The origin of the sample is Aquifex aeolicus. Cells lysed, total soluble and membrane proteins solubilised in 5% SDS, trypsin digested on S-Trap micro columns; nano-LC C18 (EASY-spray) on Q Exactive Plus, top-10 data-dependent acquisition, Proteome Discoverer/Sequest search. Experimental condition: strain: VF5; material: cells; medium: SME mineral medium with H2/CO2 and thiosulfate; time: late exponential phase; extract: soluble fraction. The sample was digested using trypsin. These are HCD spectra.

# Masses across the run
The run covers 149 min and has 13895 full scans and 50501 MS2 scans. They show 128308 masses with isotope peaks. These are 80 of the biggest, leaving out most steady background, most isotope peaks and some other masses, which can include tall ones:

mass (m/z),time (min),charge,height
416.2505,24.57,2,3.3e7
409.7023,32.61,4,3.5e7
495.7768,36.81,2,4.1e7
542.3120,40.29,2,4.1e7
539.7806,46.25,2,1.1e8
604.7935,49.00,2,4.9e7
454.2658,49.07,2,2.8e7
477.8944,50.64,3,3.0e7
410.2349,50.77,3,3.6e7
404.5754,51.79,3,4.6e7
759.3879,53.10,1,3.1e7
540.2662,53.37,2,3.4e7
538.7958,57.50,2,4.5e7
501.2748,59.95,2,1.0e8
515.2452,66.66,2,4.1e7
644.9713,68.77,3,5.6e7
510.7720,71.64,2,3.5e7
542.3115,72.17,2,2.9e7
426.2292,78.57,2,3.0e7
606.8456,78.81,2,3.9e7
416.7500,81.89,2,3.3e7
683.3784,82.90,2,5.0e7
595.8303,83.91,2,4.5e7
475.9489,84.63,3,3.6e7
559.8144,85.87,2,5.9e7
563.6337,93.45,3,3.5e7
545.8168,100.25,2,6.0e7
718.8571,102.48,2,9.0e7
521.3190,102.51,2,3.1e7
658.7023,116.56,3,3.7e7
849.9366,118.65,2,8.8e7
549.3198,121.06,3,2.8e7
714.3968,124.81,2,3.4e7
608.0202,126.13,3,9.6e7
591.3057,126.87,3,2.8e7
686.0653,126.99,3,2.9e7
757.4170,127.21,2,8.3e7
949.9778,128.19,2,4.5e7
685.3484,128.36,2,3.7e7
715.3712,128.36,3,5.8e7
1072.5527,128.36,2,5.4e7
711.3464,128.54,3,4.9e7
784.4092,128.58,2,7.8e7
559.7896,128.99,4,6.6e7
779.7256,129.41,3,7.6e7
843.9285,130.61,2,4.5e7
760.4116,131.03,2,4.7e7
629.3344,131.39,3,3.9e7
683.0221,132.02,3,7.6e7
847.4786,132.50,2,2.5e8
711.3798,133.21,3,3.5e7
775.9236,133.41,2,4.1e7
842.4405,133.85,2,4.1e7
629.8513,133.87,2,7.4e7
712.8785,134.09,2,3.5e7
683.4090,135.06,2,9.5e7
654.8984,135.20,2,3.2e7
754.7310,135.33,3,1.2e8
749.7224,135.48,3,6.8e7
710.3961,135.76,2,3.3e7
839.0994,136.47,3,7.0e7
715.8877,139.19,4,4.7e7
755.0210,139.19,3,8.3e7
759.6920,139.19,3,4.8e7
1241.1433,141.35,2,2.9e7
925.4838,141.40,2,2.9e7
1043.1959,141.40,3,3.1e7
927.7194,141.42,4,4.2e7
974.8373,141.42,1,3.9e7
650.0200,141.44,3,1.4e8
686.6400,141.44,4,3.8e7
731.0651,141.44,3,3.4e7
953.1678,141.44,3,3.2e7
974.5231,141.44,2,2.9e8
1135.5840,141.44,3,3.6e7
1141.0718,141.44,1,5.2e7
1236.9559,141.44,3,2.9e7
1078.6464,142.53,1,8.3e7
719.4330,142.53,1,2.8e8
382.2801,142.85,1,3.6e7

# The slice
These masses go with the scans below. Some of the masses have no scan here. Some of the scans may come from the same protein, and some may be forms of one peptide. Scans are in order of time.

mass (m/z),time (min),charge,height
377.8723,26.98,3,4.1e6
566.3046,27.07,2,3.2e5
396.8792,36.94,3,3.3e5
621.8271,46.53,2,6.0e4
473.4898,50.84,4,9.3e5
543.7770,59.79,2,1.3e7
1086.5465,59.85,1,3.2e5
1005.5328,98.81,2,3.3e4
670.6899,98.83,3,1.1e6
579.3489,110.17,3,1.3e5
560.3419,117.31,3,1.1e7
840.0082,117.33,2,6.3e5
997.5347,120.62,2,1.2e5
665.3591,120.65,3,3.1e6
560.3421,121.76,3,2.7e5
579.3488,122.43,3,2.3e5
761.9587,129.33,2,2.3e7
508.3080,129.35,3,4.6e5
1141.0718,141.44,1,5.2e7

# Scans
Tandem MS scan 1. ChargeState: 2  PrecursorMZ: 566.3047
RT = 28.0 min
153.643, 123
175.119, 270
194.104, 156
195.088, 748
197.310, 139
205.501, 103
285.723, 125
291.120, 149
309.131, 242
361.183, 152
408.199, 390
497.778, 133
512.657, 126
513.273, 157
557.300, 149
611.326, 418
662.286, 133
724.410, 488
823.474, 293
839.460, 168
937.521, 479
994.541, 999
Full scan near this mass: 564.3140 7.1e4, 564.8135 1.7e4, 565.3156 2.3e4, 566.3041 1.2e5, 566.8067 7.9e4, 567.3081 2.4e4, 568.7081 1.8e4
Peaks accounted for:
ion	m/z
y1	175.12
y3	361.18
y5	611.33
y6	724.41
y7	823.47
y8	937.52
y9	994.54
y9^2	497.78
b2	195.09
b3	309.13
b4	408.20
b3-H2O	291.12
precursor-H2O^2	557.30
Proposed peptides:
#1 HGNVIHLGER 99%
Protein: Pyruvate carboxylase n-terminal domain (pycB, O67483)

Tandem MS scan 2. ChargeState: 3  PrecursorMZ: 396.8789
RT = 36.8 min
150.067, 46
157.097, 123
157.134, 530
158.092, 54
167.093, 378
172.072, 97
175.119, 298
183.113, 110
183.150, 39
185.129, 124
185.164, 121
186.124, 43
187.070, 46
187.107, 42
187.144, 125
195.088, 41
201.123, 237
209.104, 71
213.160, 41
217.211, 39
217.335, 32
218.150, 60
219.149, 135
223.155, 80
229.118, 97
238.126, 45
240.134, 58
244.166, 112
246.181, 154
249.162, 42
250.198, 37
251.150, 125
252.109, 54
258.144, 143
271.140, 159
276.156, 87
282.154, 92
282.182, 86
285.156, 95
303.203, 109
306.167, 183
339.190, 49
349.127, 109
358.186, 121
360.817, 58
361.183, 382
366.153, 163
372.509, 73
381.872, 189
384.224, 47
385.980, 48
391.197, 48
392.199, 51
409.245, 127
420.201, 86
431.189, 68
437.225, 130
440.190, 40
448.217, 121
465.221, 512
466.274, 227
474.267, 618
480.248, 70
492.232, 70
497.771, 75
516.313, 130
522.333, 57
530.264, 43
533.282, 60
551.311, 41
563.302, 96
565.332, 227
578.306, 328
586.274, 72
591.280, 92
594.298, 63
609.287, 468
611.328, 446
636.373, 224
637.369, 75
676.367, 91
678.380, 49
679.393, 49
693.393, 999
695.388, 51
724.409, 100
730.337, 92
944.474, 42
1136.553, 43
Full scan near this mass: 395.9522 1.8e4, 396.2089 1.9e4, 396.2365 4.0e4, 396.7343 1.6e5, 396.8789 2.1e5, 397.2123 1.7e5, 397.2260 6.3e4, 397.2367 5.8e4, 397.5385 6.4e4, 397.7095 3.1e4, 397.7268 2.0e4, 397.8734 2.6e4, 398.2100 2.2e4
Compared with scan 1, this peptide measures about 57.02 Da heavier. Shared peaks include that scan's y1, y3, y5, y6 and y9^2. Moved by the same mass: scan 1's b2 to 252.11, b3 to 366.15, b4 to 465.22.
Peaks accounted for:
ion	m/z
y1	175.12
y3	361.18
y4	474.27
y5	611.33
y5^2	306.17
y6	724.41
y9^2	497.77
b2	252.11
b3	366.15
b4	465.22
b5	578.31
b6^2	358.19
y1-NH3	158.09
y5-NH3	594.30
b3-NH3	349.13
a1	167.09
a4	437.23
internal GNV	271.14
internal GNVI	384.22
Proposed peptides:
#1 H[Carbamidomethyl]GNVIHLGER 65%
#2 [Carbamidomethyl]-HGNVIHLGER 25%
Same sequence; the site is what is uncertain.
Protein: Pyruvate carboxylase n-terminal domain (pycB, O67483)

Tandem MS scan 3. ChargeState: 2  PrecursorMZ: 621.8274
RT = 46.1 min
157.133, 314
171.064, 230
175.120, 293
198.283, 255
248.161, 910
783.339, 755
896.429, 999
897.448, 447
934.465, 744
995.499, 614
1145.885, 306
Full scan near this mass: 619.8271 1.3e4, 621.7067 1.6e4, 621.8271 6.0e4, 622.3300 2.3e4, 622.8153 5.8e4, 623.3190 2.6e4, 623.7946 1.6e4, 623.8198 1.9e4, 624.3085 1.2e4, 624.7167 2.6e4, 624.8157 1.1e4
Peaks accounted for:
ion	m/z
y2	248.16
b6	783.34
b7	896.43
b8	995.50
Proposed peptides:
#1 REYYGNIVTK 90%
Protein: Pyruvate carboxylase n-terminal domain (pycB, O67483)

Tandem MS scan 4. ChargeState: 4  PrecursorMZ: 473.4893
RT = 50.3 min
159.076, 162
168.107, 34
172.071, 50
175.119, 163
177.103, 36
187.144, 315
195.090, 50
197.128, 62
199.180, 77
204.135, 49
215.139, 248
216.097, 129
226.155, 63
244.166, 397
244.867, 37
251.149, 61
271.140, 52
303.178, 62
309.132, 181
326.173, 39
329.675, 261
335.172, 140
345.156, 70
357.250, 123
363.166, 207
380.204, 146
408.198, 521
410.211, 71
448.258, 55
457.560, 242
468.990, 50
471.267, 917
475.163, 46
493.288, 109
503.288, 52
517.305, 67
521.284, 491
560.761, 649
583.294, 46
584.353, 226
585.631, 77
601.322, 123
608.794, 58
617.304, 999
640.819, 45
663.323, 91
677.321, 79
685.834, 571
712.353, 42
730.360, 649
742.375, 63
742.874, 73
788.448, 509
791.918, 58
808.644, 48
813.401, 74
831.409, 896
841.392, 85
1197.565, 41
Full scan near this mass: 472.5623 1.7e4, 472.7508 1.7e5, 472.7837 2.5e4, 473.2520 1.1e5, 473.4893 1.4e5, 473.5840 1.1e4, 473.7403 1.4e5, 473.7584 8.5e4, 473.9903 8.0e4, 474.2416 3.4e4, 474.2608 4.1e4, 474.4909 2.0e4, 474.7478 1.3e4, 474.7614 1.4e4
Against scan 1, the neutral mass is about 759.33 Da heavier. The peaks in common include that scan's b2, b3, b4 and y1.
Peaks accounted for:
ion	m/z
y1	175.12
y2	303.18
y5	663.32
y9^2	560.76
y10^2	617.30
y11^2	685.83
y11^3	457.56
y12^2	742.38
b2	195.09
b3	309.13
b4	408.20
b5	521.28
b6^2	329.68
b11^3	410.21
y10-NH3^2	608.79
y11-NH3^2	677.32
a4	380.20
a5	493.29
precursor-H2O^4	468.99
internal GN	172.07
internal IH	251.15
internal GNV	271.14
y12^2 M+1	742.87
Proposed peptides:
#1 HGNVIHLGERDC[Carbamidomethyl]SIQR 99%
Protein: Pyruvate carboxylase n-terminal domain (pycB, O67483)
Probable co-eluting peptide: ITEEDLPK/2 at m/z 472.75, with b2 215.14, y2 244.17, y3 357.25, y5 601.32, y6 730.36, y7 831.41

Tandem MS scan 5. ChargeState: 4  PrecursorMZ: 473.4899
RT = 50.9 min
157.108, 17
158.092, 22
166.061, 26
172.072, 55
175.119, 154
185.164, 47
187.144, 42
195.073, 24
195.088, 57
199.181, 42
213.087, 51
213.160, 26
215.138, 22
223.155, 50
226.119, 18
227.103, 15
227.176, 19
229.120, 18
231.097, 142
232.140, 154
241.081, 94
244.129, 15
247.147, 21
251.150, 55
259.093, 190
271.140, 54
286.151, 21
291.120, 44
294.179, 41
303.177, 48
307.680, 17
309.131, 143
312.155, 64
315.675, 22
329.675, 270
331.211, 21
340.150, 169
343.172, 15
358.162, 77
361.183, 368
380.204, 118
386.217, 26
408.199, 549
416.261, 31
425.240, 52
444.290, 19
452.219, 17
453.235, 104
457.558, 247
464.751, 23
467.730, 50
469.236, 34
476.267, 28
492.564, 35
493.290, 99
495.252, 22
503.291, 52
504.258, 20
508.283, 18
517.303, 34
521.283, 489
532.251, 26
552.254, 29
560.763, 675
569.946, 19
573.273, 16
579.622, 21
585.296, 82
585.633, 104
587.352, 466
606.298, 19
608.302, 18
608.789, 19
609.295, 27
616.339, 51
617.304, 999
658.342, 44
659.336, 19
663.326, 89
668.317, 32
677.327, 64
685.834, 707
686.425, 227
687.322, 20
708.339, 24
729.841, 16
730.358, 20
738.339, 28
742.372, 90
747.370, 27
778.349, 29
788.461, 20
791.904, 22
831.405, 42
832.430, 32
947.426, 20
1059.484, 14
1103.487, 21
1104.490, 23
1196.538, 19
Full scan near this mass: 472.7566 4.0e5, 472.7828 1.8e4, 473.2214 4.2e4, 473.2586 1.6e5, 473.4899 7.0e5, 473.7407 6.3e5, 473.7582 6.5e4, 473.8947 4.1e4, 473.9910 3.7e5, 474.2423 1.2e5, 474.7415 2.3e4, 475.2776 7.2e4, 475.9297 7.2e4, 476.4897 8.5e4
The same precursor as scan 4. The peaks in common include that scan's y1, y2, y5, y9^2, y10^2, y11^2, y11^3 and y12^2.
Peaks accounted for:
ion	m/z
y1	175.12
y2	303.18
y3	416.26
y4	503.29
y5	663.33
y6	778.35
y7^2	467.73
y7^3	312.16
y8^2	532.25
y9^2	560.76
y10^2	617.30
y11^2	685.83
y11^3	457.56
y12^2	742.37
y12^3	495.25
y13^2	791.90
y15^3	585.30
b2	195.09
b3	309.13
b4	408.20
b5	521.28
b6	658.34
b6^2	329.68
b7^2	386.22
b13^2	738.34
b13^3	492.56
y1-H2O	157.11
y1-NH3	158.09
y2-NH3	286.15
y9-NH3	1103.49
y9-NH3^2	552.25
y10-H2O^2	608.30
y10-NH3^2	608.79
y11-NH3^2	677.33
b3-H2O	291.12
b5-NH3	504.26
b11-NH3^2	606.30
a4	380.20
a5	493.29
precursor-NH3^4	469.24
internal GN	172.07
internal VI-CO	185.16
internal VI	213.16
internal IH-CO	223.16
internal IH	251.15
internal GNV	271.14
internal GER	343.17
y15^3 M+1	585.63
y10-NH3^2 M+1	609.30
y9-NH3 M+1	1104.49
Proposed peptides:
#1 HGNVIHLGERDC[Carbamidomethyl]SIQR 99%
Protein: Pyruvate carboxylase n-terminal domain (pycB, O67483)

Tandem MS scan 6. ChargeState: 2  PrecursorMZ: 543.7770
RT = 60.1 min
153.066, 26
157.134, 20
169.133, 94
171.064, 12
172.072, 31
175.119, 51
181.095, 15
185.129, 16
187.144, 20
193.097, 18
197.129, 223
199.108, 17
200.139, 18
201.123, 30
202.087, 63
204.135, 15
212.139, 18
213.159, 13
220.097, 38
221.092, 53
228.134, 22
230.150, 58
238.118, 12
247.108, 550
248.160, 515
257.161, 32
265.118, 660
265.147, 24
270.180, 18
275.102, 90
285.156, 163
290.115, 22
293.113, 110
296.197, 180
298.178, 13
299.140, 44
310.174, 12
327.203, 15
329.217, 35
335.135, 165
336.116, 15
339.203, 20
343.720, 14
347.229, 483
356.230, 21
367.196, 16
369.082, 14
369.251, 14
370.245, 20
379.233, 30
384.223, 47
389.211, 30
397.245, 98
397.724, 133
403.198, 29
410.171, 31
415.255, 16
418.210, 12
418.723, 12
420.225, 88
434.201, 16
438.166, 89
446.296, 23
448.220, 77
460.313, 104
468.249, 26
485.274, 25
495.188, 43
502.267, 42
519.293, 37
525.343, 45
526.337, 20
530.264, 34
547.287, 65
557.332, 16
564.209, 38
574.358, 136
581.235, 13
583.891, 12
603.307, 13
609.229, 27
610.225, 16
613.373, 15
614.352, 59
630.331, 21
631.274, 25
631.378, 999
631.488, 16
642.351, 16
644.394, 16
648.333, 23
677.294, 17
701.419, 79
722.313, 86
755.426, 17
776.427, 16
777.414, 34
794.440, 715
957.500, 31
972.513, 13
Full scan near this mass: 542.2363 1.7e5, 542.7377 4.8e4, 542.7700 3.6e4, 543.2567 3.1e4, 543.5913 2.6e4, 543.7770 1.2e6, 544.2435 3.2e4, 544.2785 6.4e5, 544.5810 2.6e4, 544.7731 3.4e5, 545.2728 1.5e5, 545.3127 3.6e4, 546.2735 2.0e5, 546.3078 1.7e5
Peaks accounted for:
ion	m/z
y2	248.16
y3	347.23
y4	460.31
y5	574.36
y6	631.38
y7	794.44
y7^2	397.72
y8	957.50
b2	293.11
y2-H2O	230.15
y3-H2O	329.22
y5-NH3	557.33
y6-H2O	613.37
y6-NH3	614.35
y7-H2O	776.43
y7-NH3	777.41
y7-NH3^2	389.21
b2-H2O	275.10
b3-H2O	438.17
b4-H2O	495.19
b5-H2O	609.23
b6-H2O	722.31
a2	265.12
internal GN	172.07
internal YG-CO	193.10
internal NI-CO	200.14
internal VT	201.12
internal IV	213.16
internal YG	221.09
internal NI	228.13
internal GNI	285.16
internal NIV	327.20
internal YGN	335.14
internal GNIV	384.22
internal YGNI	448.22
Proposed peptides:
#1 EYYGNIVTK 99%
Protein: Pyruvate carboxylase n-terminal domain (pycB, O67483)

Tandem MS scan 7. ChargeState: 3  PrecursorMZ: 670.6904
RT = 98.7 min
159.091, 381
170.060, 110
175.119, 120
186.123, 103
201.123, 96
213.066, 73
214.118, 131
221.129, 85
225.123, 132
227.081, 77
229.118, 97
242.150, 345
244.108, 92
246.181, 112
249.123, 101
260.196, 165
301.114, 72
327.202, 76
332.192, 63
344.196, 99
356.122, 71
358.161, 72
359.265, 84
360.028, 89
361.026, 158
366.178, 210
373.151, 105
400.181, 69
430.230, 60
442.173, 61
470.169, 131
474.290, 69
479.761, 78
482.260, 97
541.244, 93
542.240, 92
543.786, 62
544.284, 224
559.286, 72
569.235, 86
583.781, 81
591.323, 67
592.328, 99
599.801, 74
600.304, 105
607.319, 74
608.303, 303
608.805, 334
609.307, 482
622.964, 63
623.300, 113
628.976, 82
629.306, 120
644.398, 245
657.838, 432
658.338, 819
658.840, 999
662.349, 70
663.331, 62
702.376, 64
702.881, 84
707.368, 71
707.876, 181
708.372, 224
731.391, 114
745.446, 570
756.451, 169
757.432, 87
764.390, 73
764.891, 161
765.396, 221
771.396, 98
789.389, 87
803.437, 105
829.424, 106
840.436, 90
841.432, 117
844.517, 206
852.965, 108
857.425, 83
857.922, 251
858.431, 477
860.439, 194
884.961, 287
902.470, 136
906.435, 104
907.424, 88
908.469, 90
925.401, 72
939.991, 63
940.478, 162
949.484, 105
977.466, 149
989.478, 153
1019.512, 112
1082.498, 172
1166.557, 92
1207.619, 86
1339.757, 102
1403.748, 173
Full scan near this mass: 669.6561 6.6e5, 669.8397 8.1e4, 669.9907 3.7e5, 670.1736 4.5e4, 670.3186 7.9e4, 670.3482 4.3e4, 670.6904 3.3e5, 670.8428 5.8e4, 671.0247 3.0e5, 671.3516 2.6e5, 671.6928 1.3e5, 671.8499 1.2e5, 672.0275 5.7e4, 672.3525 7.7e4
Peaks accounted for:
ion	m/z
y2	246.18
y3	359.27
y4	474.29
y6	644.40
y7	745.45
y8	844.52
y11	1207.62
y13	1403.75
y13^2	702.38
y16^2	884.96
b2	242.15
b5	607.32
b7	803.44
b9	1019.51
b10	1166.56
b10^2	583.78
y16-CH4SO^2	852.97
y17-H2O^2	939.99
y17-NH3^2	940.48
b2-NH3	225.12
internal VEH	366.18
y13^2 M+1	702.88
Proposed peptides:
#1 IQVEHPVSEM[Oxidation]VTGIDIVK 99%
Protein: Pyruvate carboxylase n-terminal domain (pycB, O67483)

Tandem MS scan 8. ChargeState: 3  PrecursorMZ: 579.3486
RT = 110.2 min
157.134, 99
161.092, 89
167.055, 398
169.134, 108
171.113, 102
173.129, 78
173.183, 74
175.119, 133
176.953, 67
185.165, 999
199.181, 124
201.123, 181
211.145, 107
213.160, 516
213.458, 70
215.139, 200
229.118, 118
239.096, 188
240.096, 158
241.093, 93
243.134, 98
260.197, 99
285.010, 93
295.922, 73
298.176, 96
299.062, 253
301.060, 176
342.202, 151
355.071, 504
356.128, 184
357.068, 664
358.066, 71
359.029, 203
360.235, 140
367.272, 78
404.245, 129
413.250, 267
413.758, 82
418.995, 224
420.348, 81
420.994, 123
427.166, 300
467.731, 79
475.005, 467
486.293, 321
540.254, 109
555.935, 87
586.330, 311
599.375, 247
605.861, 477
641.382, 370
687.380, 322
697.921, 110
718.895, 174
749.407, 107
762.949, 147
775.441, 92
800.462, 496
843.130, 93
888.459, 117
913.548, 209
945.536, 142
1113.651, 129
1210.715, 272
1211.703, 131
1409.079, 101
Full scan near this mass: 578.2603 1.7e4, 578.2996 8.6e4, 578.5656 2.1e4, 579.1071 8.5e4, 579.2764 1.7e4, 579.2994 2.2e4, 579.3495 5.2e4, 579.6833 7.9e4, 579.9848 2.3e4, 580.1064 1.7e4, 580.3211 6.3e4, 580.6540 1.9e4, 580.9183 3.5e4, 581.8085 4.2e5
Peaks accounted for:
ion	m/z
y1	175.12
y2	360.24
y4	586.33
y5	687.38
y6	800.46
y7	913.55
y10	1210.72
y10^2	605.86
y11^2	641.38
y12^2	697.92
b2	213.16
b3	342.20
a2	185.17
internal PSL	298.18
Proposed peptides:
#1 LVEIAPSLILTPEK[Carbamidomethyl]R 65%
#2 LVEIAPSLILTPE[Carbamidomethyl]KR 5%
#3 anything else 30%
Same sequence; the site is what is uncertain.
Protein: Pyruvate carboxylase n-terminal domain (pycB, O67483), if the peptide is right

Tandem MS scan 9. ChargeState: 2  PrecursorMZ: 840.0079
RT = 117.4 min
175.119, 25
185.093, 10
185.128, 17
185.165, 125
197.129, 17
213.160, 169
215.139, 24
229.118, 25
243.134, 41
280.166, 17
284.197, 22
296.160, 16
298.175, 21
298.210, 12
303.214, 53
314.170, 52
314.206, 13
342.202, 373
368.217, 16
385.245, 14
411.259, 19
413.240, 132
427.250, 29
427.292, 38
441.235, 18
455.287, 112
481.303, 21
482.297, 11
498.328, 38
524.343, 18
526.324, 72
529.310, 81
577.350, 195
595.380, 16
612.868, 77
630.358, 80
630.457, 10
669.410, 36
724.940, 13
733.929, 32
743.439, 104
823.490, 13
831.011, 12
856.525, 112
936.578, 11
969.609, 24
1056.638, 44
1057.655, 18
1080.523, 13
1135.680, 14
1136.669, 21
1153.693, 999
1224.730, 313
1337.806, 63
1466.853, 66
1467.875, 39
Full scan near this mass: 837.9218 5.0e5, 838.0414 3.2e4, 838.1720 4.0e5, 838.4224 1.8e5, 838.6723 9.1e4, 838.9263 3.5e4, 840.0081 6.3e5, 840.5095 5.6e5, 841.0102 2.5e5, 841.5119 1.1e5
Peaks accounted for:
ion	m/z
y1	175.12
y2	303.21
y4	529.31
y5	630.36
y6	743.44
y7	856.53
y8	969.61
y9	1056.64
y10	1153.69
y10^2	577.35
y11	1224.73
y11^2	612.87
y12	1337.81
y12^2	669.41
y13	1466.85
y13^2	733.93
b2	213.16
b3	342.20
b4	455.29
b5	526.32
b8	823.49
b9	936.58
y10-H2O	1135.68
y10-NH3	1136.67
a2	185.17
a3	314.21
a4	427.29
a5	498.33
precursor-H2O^2	831.01
internal PS	185.09
internal IA	185.13
internal LT-H2O	197.13
internal LT	215.14
internal VE	229.12
internal EI	243.13
internal PSL-H2O	280.17
internal EIA-H2O	296.16
internal PSL	298.18
internal EIA	314.17
internal PSLI	411.26
internal VEIA	413.24
internal LTPE	441.24
internal PSLIL	524.34
Proposed peptides:
#1 LVEIAPSLILTPEKR 99%
Protein: Pyruvate carboxylase n-terminal domain (pycB, O67483)

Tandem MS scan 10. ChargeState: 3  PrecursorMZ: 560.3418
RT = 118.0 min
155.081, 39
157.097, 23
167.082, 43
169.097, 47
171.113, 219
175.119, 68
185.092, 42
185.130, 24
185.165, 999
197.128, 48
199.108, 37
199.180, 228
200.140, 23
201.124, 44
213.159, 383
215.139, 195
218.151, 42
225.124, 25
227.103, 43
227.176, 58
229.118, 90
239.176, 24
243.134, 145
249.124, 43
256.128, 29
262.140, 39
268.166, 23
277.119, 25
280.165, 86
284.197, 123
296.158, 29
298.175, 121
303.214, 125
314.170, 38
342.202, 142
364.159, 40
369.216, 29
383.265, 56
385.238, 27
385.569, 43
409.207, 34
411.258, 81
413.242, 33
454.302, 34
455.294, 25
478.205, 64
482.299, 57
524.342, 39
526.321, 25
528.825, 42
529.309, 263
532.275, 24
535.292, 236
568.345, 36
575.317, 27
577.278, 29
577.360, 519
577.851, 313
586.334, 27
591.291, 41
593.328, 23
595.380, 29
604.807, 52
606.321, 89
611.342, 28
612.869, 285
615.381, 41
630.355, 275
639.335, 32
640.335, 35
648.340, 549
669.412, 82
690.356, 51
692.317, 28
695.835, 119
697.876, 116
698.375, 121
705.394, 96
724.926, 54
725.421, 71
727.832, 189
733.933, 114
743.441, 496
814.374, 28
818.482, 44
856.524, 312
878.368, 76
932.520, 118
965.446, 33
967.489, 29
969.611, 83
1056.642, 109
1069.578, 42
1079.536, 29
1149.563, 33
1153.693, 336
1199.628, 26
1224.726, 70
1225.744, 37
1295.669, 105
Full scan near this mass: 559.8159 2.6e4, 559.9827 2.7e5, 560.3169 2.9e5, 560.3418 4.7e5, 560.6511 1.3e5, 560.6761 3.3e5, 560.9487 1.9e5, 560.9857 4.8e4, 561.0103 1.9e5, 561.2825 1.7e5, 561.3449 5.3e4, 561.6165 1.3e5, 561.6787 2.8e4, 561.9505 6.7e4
The same neutral mass as scan 9, at another charge. The peaks in common include that scan's y7, y8, y9, y10, y11, y11^2, y12^2 and y13^2.
Peaks accounted for:
ion	m/z
y1	175.12
y2	303.21
y4	529.31
y5	630.36
y6	743.44
y7	856.52
y8	969.61
y9	1056.64
y9^2	528.83
y10	1153.69
y11	1224.73
y11^2	612.87
y12^2	669.41
y13^2	733.93
b2	213.16
b3	342.20
b5	526.32
y10-H2O^2	568.35
y13-H2O^2	724.93
a2	185.17
internal PS-CO	157.10
internal PS-H2O	167.08
internal AP	169.10
internal TP-CO	171.11
internal PS	185.09
internal IA	185.13
internal LT-H2O	197.13
internal TP	199.11
internal LI-CO	199.18
internal SL	201.12
internal LT	215.14
internal EI-H2O	225.12
internal PE	227.10
internal LI	227.18
internal VE	229.12
internal EI	243.13
internal APS	256.13
internal PSL-H2O	280.17
internal PSL	298.18
internal EIA	314.17
internal IAPS	369.22
internal PSLI	411.26
internal VEIA	413.24
internal PSLIL	524.34
y13-H2O^2 M+1	725.42
Proposed peptides:
#1 LVEIAPSLILTPEKR 99%
Protein: Pyruvate carboxylase n-terminal domain (pycB, O67483)

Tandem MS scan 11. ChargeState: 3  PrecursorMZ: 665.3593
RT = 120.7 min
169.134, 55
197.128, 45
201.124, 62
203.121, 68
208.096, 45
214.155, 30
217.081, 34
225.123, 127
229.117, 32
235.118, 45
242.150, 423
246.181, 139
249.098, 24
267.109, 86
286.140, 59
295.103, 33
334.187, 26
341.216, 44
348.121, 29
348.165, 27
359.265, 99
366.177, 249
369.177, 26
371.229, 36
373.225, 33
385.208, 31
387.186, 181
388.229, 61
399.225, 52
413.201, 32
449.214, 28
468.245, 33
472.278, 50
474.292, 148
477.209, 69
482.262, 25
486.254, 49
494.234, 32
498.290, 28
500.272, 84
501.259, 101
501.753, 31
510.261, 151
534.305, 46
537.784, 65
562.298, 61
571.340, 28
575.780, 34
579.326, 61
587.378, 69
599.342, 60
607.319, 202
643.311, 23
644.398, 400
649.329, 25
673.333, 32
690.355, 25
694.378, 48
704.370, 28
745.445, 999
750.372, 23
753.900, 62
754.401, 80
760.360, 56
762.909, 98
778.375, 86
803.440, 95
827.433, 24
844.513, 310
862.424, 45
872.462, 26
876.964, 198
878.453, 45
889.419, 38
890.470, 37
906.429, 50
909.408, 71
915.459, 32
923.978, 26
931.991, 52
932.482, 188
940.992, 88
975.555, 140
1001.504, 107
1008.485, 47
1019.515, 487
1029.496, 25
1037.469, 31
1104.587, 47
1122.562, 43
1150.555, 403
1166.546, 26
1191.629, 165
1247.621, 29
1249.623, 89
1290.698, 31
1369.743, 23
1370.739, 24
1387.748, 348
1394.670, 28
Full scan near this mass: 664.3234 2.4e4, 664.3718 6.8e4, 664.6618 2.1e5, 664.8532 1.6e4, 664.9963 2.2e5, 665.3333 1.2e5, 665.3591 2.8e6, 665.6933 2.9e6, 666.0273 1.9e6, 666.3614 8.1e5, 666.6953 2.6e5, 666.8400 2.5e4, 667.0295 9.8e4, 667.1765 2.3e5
Against scan 7, this peptide measures about 15.99 Da lighter. Recurring here: that scan's b7, b9, y2, y3, y4, y6, y7 and y8. Shifted by that mass, divided by the ion's charge: scan 7's b10 to 1150.56, b10^2 to 575.78, y11 to 1191.63, y13 to 1387.75, y13^2 to 694.38.
Peaks accounted for:
ion	m/z
y2	246.18
y3	359.27
y4	474.29
y5	587.38
y6	644.40
y7	745.45
y7^2	373.23
y8	844.51
y9	975.56
y10	1104.59
y11	1191.63
y12	1290.70
y13	1387.75
y13^2	694.38
y14^2	762.91
y15^2	827.43
y16^2	876.96
y17^2	940.99
b2	242.15
b3	341.22
b5	607.32
b6	704.37
b7	803.44
b8	890.47
b9	1019.52
b9^2	510.26
b10	1150.56
b10^2	575.78
b11	1249.62
y13-H2O	1369.74
y14-H2O^2	753.90
y14-NH3^2	754.40
y17-H2O^2	931.99
y17-NH3^2	932.48
b2-NH3	225.12
b8-H2O	872.46
b9-H2O	1001.50
b9-H2O^2	501.26
b9-NH3^2	501.75
a2	214.16
a5	579.33
a10	1122.56
internal PV-CO	169.13
internal PV	197.13
internal VT	201.12
internal SE	217.08
internal VE	229.12
internal HP	235.12
internal EH-H2O	249.10
internal EH	267.11
internal GID	286.14
internal HPV	334.19
internal SEM	348.12
internal VEH-H2O	348.17
internal VEH	366.18
internal VTGI	371.23
internal TGID	387.19
internal GIDI	399.23
internal PVSE	413.20
internal QVEH	494.23
internal PVSEMV	643.31
y13-H2O M+1	1370.74
Proposed peptides:
#1 IQVEHPVSEMVTGIDIVK 99%
Protein: Pyruvate carboxylase n-terminal domain (pycB, O67483)

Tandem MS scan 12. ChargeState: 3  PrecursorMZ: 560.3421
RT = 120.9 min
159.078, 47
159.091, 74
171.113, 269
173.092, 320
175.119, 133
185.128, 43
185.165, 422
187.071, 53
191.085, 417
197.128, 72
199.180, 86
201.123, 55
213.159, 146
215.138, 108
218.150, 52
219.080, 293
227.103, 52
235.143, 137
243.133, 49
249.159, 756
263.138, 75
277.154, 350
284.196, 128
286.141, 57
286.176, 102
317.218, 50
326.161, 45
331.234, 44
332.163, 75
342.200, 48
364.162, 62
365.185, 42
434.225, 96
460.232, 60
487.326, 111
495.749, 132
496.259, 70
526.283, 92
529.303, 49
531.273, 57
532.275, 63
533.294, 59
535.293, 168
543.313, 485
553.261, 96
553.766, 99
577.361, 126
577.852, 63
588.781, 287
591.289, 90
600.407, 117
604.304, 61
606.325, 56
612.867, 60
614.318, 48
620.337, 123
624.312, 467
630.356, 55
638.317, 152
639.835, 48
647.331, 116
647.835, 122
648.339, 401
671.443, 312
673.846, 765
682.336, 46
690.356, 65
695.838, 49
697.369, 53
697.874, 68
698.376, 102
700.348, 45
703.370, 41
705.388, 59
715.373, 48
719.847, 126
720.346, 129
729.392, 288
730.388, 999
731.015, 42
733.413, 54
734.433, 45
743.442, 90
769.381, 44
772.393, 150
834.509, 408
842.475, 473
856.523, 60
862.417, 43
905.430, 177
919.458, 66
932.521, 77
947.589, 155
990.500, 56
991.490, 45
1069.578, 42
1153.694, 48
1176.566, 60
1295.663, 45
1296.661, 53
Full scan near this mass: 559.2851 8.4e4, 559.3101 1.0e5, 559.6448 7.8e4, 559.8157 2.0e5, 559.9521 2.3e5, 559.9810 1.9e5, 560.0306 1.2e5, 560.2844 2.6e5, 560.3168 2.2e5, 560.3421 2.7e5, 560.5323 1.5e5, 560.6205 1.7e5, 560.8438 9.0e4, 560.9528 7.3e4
Same precursor as scan 10, but 3 min later. The peaks in common include scan 10's b3, y1, y4, y5, y6, y7, y10 and y11^2.
Peaks accounted for:
ion	m/z
y1	175.12
y4	529.30
y5	630.36
y6	743.44
y7	856.52
y10	1153.69
y11^2	612.87
b2	213.16
b3	342.20
a2	185.17
Proposed peptides:
#1 LVEIAPSLILTPEKR 90%
Protein: Pyruvate carboxylase n-terminal domain (pycB, O67483)

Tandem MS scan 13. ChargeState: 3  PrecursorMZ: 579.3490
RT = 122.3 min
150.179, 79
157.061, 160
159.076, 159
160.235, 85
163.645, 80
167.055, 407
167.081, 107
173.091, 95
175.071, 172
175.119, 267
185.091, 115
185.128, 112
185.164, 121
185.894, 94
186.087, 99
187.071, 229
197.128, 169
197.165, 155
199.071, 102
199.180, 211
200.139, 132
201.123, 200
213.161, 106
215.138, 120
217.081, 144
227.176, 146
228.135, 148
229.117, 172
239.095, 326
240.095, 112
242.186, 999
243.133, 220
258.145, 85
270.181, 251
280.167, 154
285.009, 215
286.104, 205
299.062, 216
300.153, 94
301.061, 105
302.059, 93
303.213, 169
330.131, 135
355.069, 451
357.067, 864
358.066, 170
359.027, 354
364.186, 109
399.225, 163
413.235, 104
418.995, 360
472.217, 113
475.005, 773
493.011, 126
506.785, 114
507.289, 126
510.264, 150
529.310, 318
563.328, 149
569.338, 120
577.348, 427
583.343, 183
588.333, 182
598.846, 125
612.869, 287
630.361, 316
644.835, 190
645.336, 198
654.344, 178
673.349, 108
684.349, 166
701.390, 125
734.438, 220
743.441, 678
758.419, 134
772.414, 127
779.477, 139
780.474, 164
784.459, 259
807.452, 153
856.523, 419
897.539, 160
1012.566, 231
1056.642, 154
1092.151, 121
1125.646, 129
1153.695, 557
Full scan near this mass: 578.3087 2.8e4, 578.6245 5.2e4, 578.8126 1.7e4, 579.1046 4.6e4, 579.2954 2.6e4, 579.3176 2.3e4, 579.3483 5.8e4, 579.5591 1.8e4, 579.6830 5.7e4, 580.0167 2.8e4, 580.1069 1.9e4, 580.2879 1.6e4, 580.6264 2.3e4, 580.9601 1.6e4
Peaks accounted for:
ion	m/z
y1	175.12
y2	303.21
y4	529.31
y5	630.36
y6	743.44
y7	856.52
y9	1056.64
y10	1153.70
y10^2	577.35
y11^2	612.87
b2	270.18
b3	399.23
b5	583.34
a2	242.19
Proposed peptides:
#1 [Carbamidomethyl]-LVEIAPSLILTPEKR 45%
#2 LVE[Carbamidomethyl]IAPSLILTPEKR 20%
#3 anything else 35%
Same sequence; the site is what is uncertain.
Protein: Pyruvate carboxylase n-terminal domain (pycB, O67483), if the peptide is right

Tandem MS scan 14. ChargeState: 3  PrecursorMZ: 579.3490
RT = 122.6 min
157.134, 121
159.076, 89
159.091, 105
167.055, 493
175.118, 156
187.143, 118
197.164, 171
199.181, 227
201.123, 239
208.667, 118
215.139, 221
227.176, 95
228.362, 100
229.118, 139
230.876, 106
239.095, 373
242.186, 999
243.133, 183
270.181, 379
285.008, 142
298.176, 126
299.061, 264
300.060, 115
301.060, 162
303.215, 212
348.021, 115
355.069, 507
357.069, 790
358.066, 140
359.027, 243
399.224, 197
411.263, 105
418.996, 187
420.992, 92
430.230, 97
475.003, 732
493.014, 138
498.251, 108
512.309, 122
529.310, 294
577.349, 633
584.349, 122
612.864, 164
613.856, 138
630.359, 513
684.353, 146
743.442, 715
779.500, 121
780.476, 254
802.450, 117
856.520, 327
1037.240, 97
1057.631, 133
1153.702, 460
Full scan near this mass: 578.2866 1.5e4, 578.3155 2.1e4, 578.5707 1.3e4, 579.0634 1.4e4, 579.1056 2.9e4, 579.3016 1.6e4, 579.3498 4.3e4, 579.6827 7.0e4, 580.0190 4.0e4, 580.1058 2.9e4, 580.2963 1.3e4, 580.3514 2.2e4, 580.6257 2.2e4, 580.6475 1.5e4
Against scan 12, the neutral mass is about 57.02 Da heavier. Recurring here: scan 12's y1, y4, y5, y6, y7, y10 and y11^2. Shifted by that mass: that scan's b2 to 270.18, b3 to 399.22.
Peaks accounted for:
ion	m/z
y1	175.12
y2	303.22
y4	529.31
y5	630.36
y6	743.44
y7	856.52
y10	1153.70
y10^2	577.35
y11^2	612.86
b2	270.18
b3	399.22
b4	512.31
a2	242.19
internal PSL	298.18
internal PSLI	411.26
Proposed peptides:
#1 [Carbamidomethyl]-LVEIAPSLILTPEKR 65%
#2 anything else 35%
Protein: Pyruvate carboxylase n-terminal domain (pycB, O67483), if the peptide is right

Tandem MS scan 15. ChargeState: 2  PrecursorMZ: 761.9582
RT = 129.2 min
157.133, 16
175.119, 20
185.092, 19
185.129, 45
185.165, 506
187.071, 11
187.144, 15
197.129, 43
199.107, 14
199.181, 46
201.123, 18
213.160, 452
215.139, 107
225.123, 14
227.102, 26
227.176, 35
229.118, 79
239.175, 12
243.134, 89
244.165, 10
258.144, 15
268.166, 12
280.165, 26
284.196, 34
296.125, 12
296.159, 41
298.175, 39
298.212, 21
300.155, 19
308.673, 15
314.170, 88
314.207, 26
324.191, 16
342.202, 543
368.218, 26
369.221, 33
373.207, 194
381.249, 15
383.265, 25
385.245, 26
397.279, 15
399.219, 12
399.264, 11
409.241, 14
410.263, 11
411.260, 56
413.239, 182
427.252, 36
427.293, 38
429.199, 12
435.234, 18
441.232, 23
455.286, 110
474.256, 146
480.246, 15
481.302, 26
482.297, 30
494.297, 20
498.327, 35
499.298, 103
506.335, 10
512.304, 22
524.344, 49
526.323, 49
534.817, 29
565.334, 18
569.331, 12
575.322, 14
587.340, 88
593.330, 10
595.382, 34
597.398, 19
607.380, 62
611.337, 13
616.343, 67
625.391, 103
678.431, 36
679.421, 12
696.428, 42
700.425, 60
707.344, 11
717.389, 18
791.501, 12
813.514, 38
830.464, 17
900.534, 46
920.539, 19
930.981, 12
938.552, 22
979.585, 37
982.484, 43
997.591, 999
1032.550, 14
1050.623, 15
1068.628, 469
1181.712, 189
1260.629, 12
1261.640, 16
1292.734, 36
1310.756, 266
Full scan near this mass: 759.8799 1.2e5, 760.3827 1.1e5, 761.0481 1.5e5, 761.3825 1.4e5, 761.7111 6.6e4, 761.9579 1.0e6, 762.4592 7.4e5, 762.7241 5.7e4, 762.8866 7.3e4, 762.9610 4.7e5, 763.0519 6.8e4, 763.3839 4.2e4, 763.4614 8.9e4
Compared with scan 9, the neutral mass is about 156.10 Da lighter. The peaks in common include that scan's b2, b3, b4 and b5. Shifted by that mass: that scan's y4 to 373.21 (y3 here), y5 to 474.26 (y4 here), y6 to 587.34 (y5 here), y7 to 700.43 (y6 here), y8 to 813.51 (y7 here).
Peaks accounted for:
ion	m/z
y3	373.21
y4	474.26
y5	587.34
y6	700.43
y7	813.51
y8	900.53
y9	997.59
y9^2	499.30
y10	1068.63
y10^2	534.82
y11	1181.71
y12	1310.76
b2	213.16
b3	342.20
b4	455.29
b5	526.32
y2-H2O	258.14
y5-H2O	569.33
y9-H2O	979.59
y10-H2O	1050.62
y12-H2O	1292.73
b3-H2O	324.19
a2	185.17
a3	314.21
a4	427.29
a5	498.33
internal IA-CO	157.13
internal PS	185.09
internal IA	185.13
internal LT-CO	187.14
internal LT-H2O	197.13
internal TP	199.11
internal LI-CO	199.18
internal SL	201.12
internal LT	215.14
internal EI-H2O	225.12
internal PE	227.10
internal LI	227.18
internal VE	229.12
internal EI	243.13
internal PSL-H2O	280.17
internal EIA-H2O	296.16
internal PSL	298.18
internal EIA	314.17
internal PSLI	411.26
internal VEIA	413.24
internal LTPE	441.23
internal PSLIL	524.34
internal PSLILT	625.39
Proposed peptides:
#1 LVEIAPSLILTPEK 99%
Protein: Pyruvate carboxylase n-terminal domain (pycB, O67483)
Probable co-eluting peptide: GEIELPYEEAVFK/2 at m/z 762.38, with b2 187.07, b3 300.16, b4 429.20, y5 593.33, y8 982.48

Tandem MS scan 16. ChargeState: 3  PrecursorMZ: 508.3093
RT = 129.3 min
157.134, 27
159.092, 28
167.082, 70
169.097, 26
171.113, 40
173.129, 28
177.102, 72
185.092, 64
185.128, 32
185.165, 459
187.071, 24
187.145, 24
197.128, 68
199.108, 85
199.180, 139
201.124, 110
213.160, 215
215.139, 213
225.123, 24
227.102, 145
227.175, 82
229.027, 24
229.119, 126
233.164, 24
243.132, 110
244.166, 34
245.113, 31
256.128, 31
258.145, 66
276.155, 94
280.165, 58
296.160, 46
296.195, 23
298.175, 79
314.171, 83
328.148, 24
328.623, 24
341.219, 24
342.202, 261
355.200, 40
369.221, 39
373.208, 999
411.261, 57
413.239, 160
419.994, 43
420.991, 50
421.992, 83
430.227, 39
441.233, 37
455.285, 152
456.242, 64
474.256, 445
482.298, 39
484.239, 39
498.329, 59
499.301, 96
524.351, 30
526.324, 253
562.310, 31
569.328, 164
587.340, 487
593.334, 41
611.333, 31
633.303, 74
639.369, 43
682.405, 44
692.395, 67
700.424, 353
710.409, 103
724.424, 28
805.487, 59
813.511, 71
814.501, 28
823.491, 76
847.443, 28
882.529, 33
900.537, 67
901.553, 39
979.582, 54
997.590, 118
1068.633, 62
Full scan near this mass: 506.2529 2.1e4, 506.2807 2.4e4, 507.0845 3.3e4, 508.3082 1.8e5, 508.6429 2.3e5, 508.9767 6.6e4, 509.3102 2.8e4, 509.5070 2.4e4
The same neutral mass as scan 15, at another charge and at about the same time. Recurring here: scan 15's y4, y5, y6, y7, y8, y9, y9^2 and y10.
Peaks accounted for:
ion	m/z
y2	276.16
y3	373.21
y4	474.26
y5	587.34
y6	700.42
y7	813.51
y8	900.54
y9	997.59
y9^2	499.30
y10	1068.63
b2	213.16
b3	342.20
b4	455.29
b5	526.32
b7	710.41
b8	823.49
y2-H2O	258.15
y3-H2O	355.20
y4-H2O	456.24
y4-NH3^2	229.12
y5-H2O	569.33
y8-H2O	882.53
y9-H2O	979.58
b7-H2O	692.40
b8-H2O	805.49
a2	185.17
a5	498.33
internal IA-CO	157.13
internal PS-H2O	167.08
internal AP	169.10
internal TP-CO	171.11
internal SL-CO	173.13
internal PS	185.09
internal IA	185.13
internal LT-CO	187.15
internal LT-H2O	197.13
internal TP	199.11
internal LI-CO	199.18
internal SL	201.12
internal LT	215.14
internal EI-H2O	225.12
internal PE	227.10
internal LI	227.18
internal EI	243.13
internal APS	256.13
internal PSL-H2O	280.17
internal EIA-H2O	296.16
internal PSL	298.18
internal EIA	314.17
internal TPE	328.15
internal PSLI	411.26
internal VEIA	413.24
internal LTPE	441.23
Proposed peptides:
#1 LVEIAPSLILTPEK 99%
Protein: Pyruvate carboxylase n-terminal domain (pycB, O67483)

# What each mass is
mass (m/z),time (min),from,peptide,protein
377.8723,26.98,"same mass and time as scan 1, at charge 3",HGNVIHLGER,pycB
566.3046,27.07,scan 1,HGNVIHLGER,pycB
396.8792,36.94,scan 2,H[Carbamidomethyl]GNVIHLGER (site uncertain),pycB
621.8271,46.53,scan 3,REYYGNIVTK,pycB
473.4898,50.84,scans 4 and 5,HGNVIHLGERDC[Carbamidomethyl]SIQR,pycB
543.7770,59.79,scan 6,EYYGNIVTK,pycB
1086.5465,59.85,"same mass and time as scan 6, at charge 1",EYYGNIVTK,pycB
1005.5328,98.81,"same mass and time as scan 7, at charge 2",IQVEHPVSEM[Oxidation]VTGIDIVK,pycB
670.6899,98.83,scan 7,IQVEHPVSEM[Oxidation]VTGIDIVK,pycB
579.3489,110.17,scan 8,LVEIAPSLILTPEK[Carbamidomethyl]R (uncertain),"pycB, if the peptide is right"
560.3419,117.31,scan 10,LVEIAPSLILTPEKR,pycB
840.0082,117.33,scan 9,LVEIAPSLILTPEKR,pycB
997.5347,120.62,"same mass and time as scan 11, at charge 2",IQVEHPVSEMVTGIDIVK,pycB
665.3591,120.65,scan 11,IQVEHPVSEMVTGIDIVK,pycB
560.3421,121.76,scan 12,LVEIAPSLILTPEKR,pycB
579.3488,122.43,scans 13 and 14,[Carbamidomethyl]-LVEIAPSLILTPEKR (uncertain),"pycB, if the peptide is right"
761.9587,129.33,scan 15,LVEIAPSLILTPEK,pycB
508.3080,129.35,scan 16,LVEIAPSLILTPEK,pycB
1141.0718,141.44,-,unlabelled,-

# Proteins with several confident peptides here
- Scans 1, 2, 3, 4, 5, 6, 7, 9, 10, 11, 12, 15 and 16: 7 peptides of Pyruvate carboxylase n-terminal domain (pycB, O67483). These scans cover residues 217-232, 237-260 and 292-309 of its 472 residues. Scans 8, 13 and 14 may belong here too.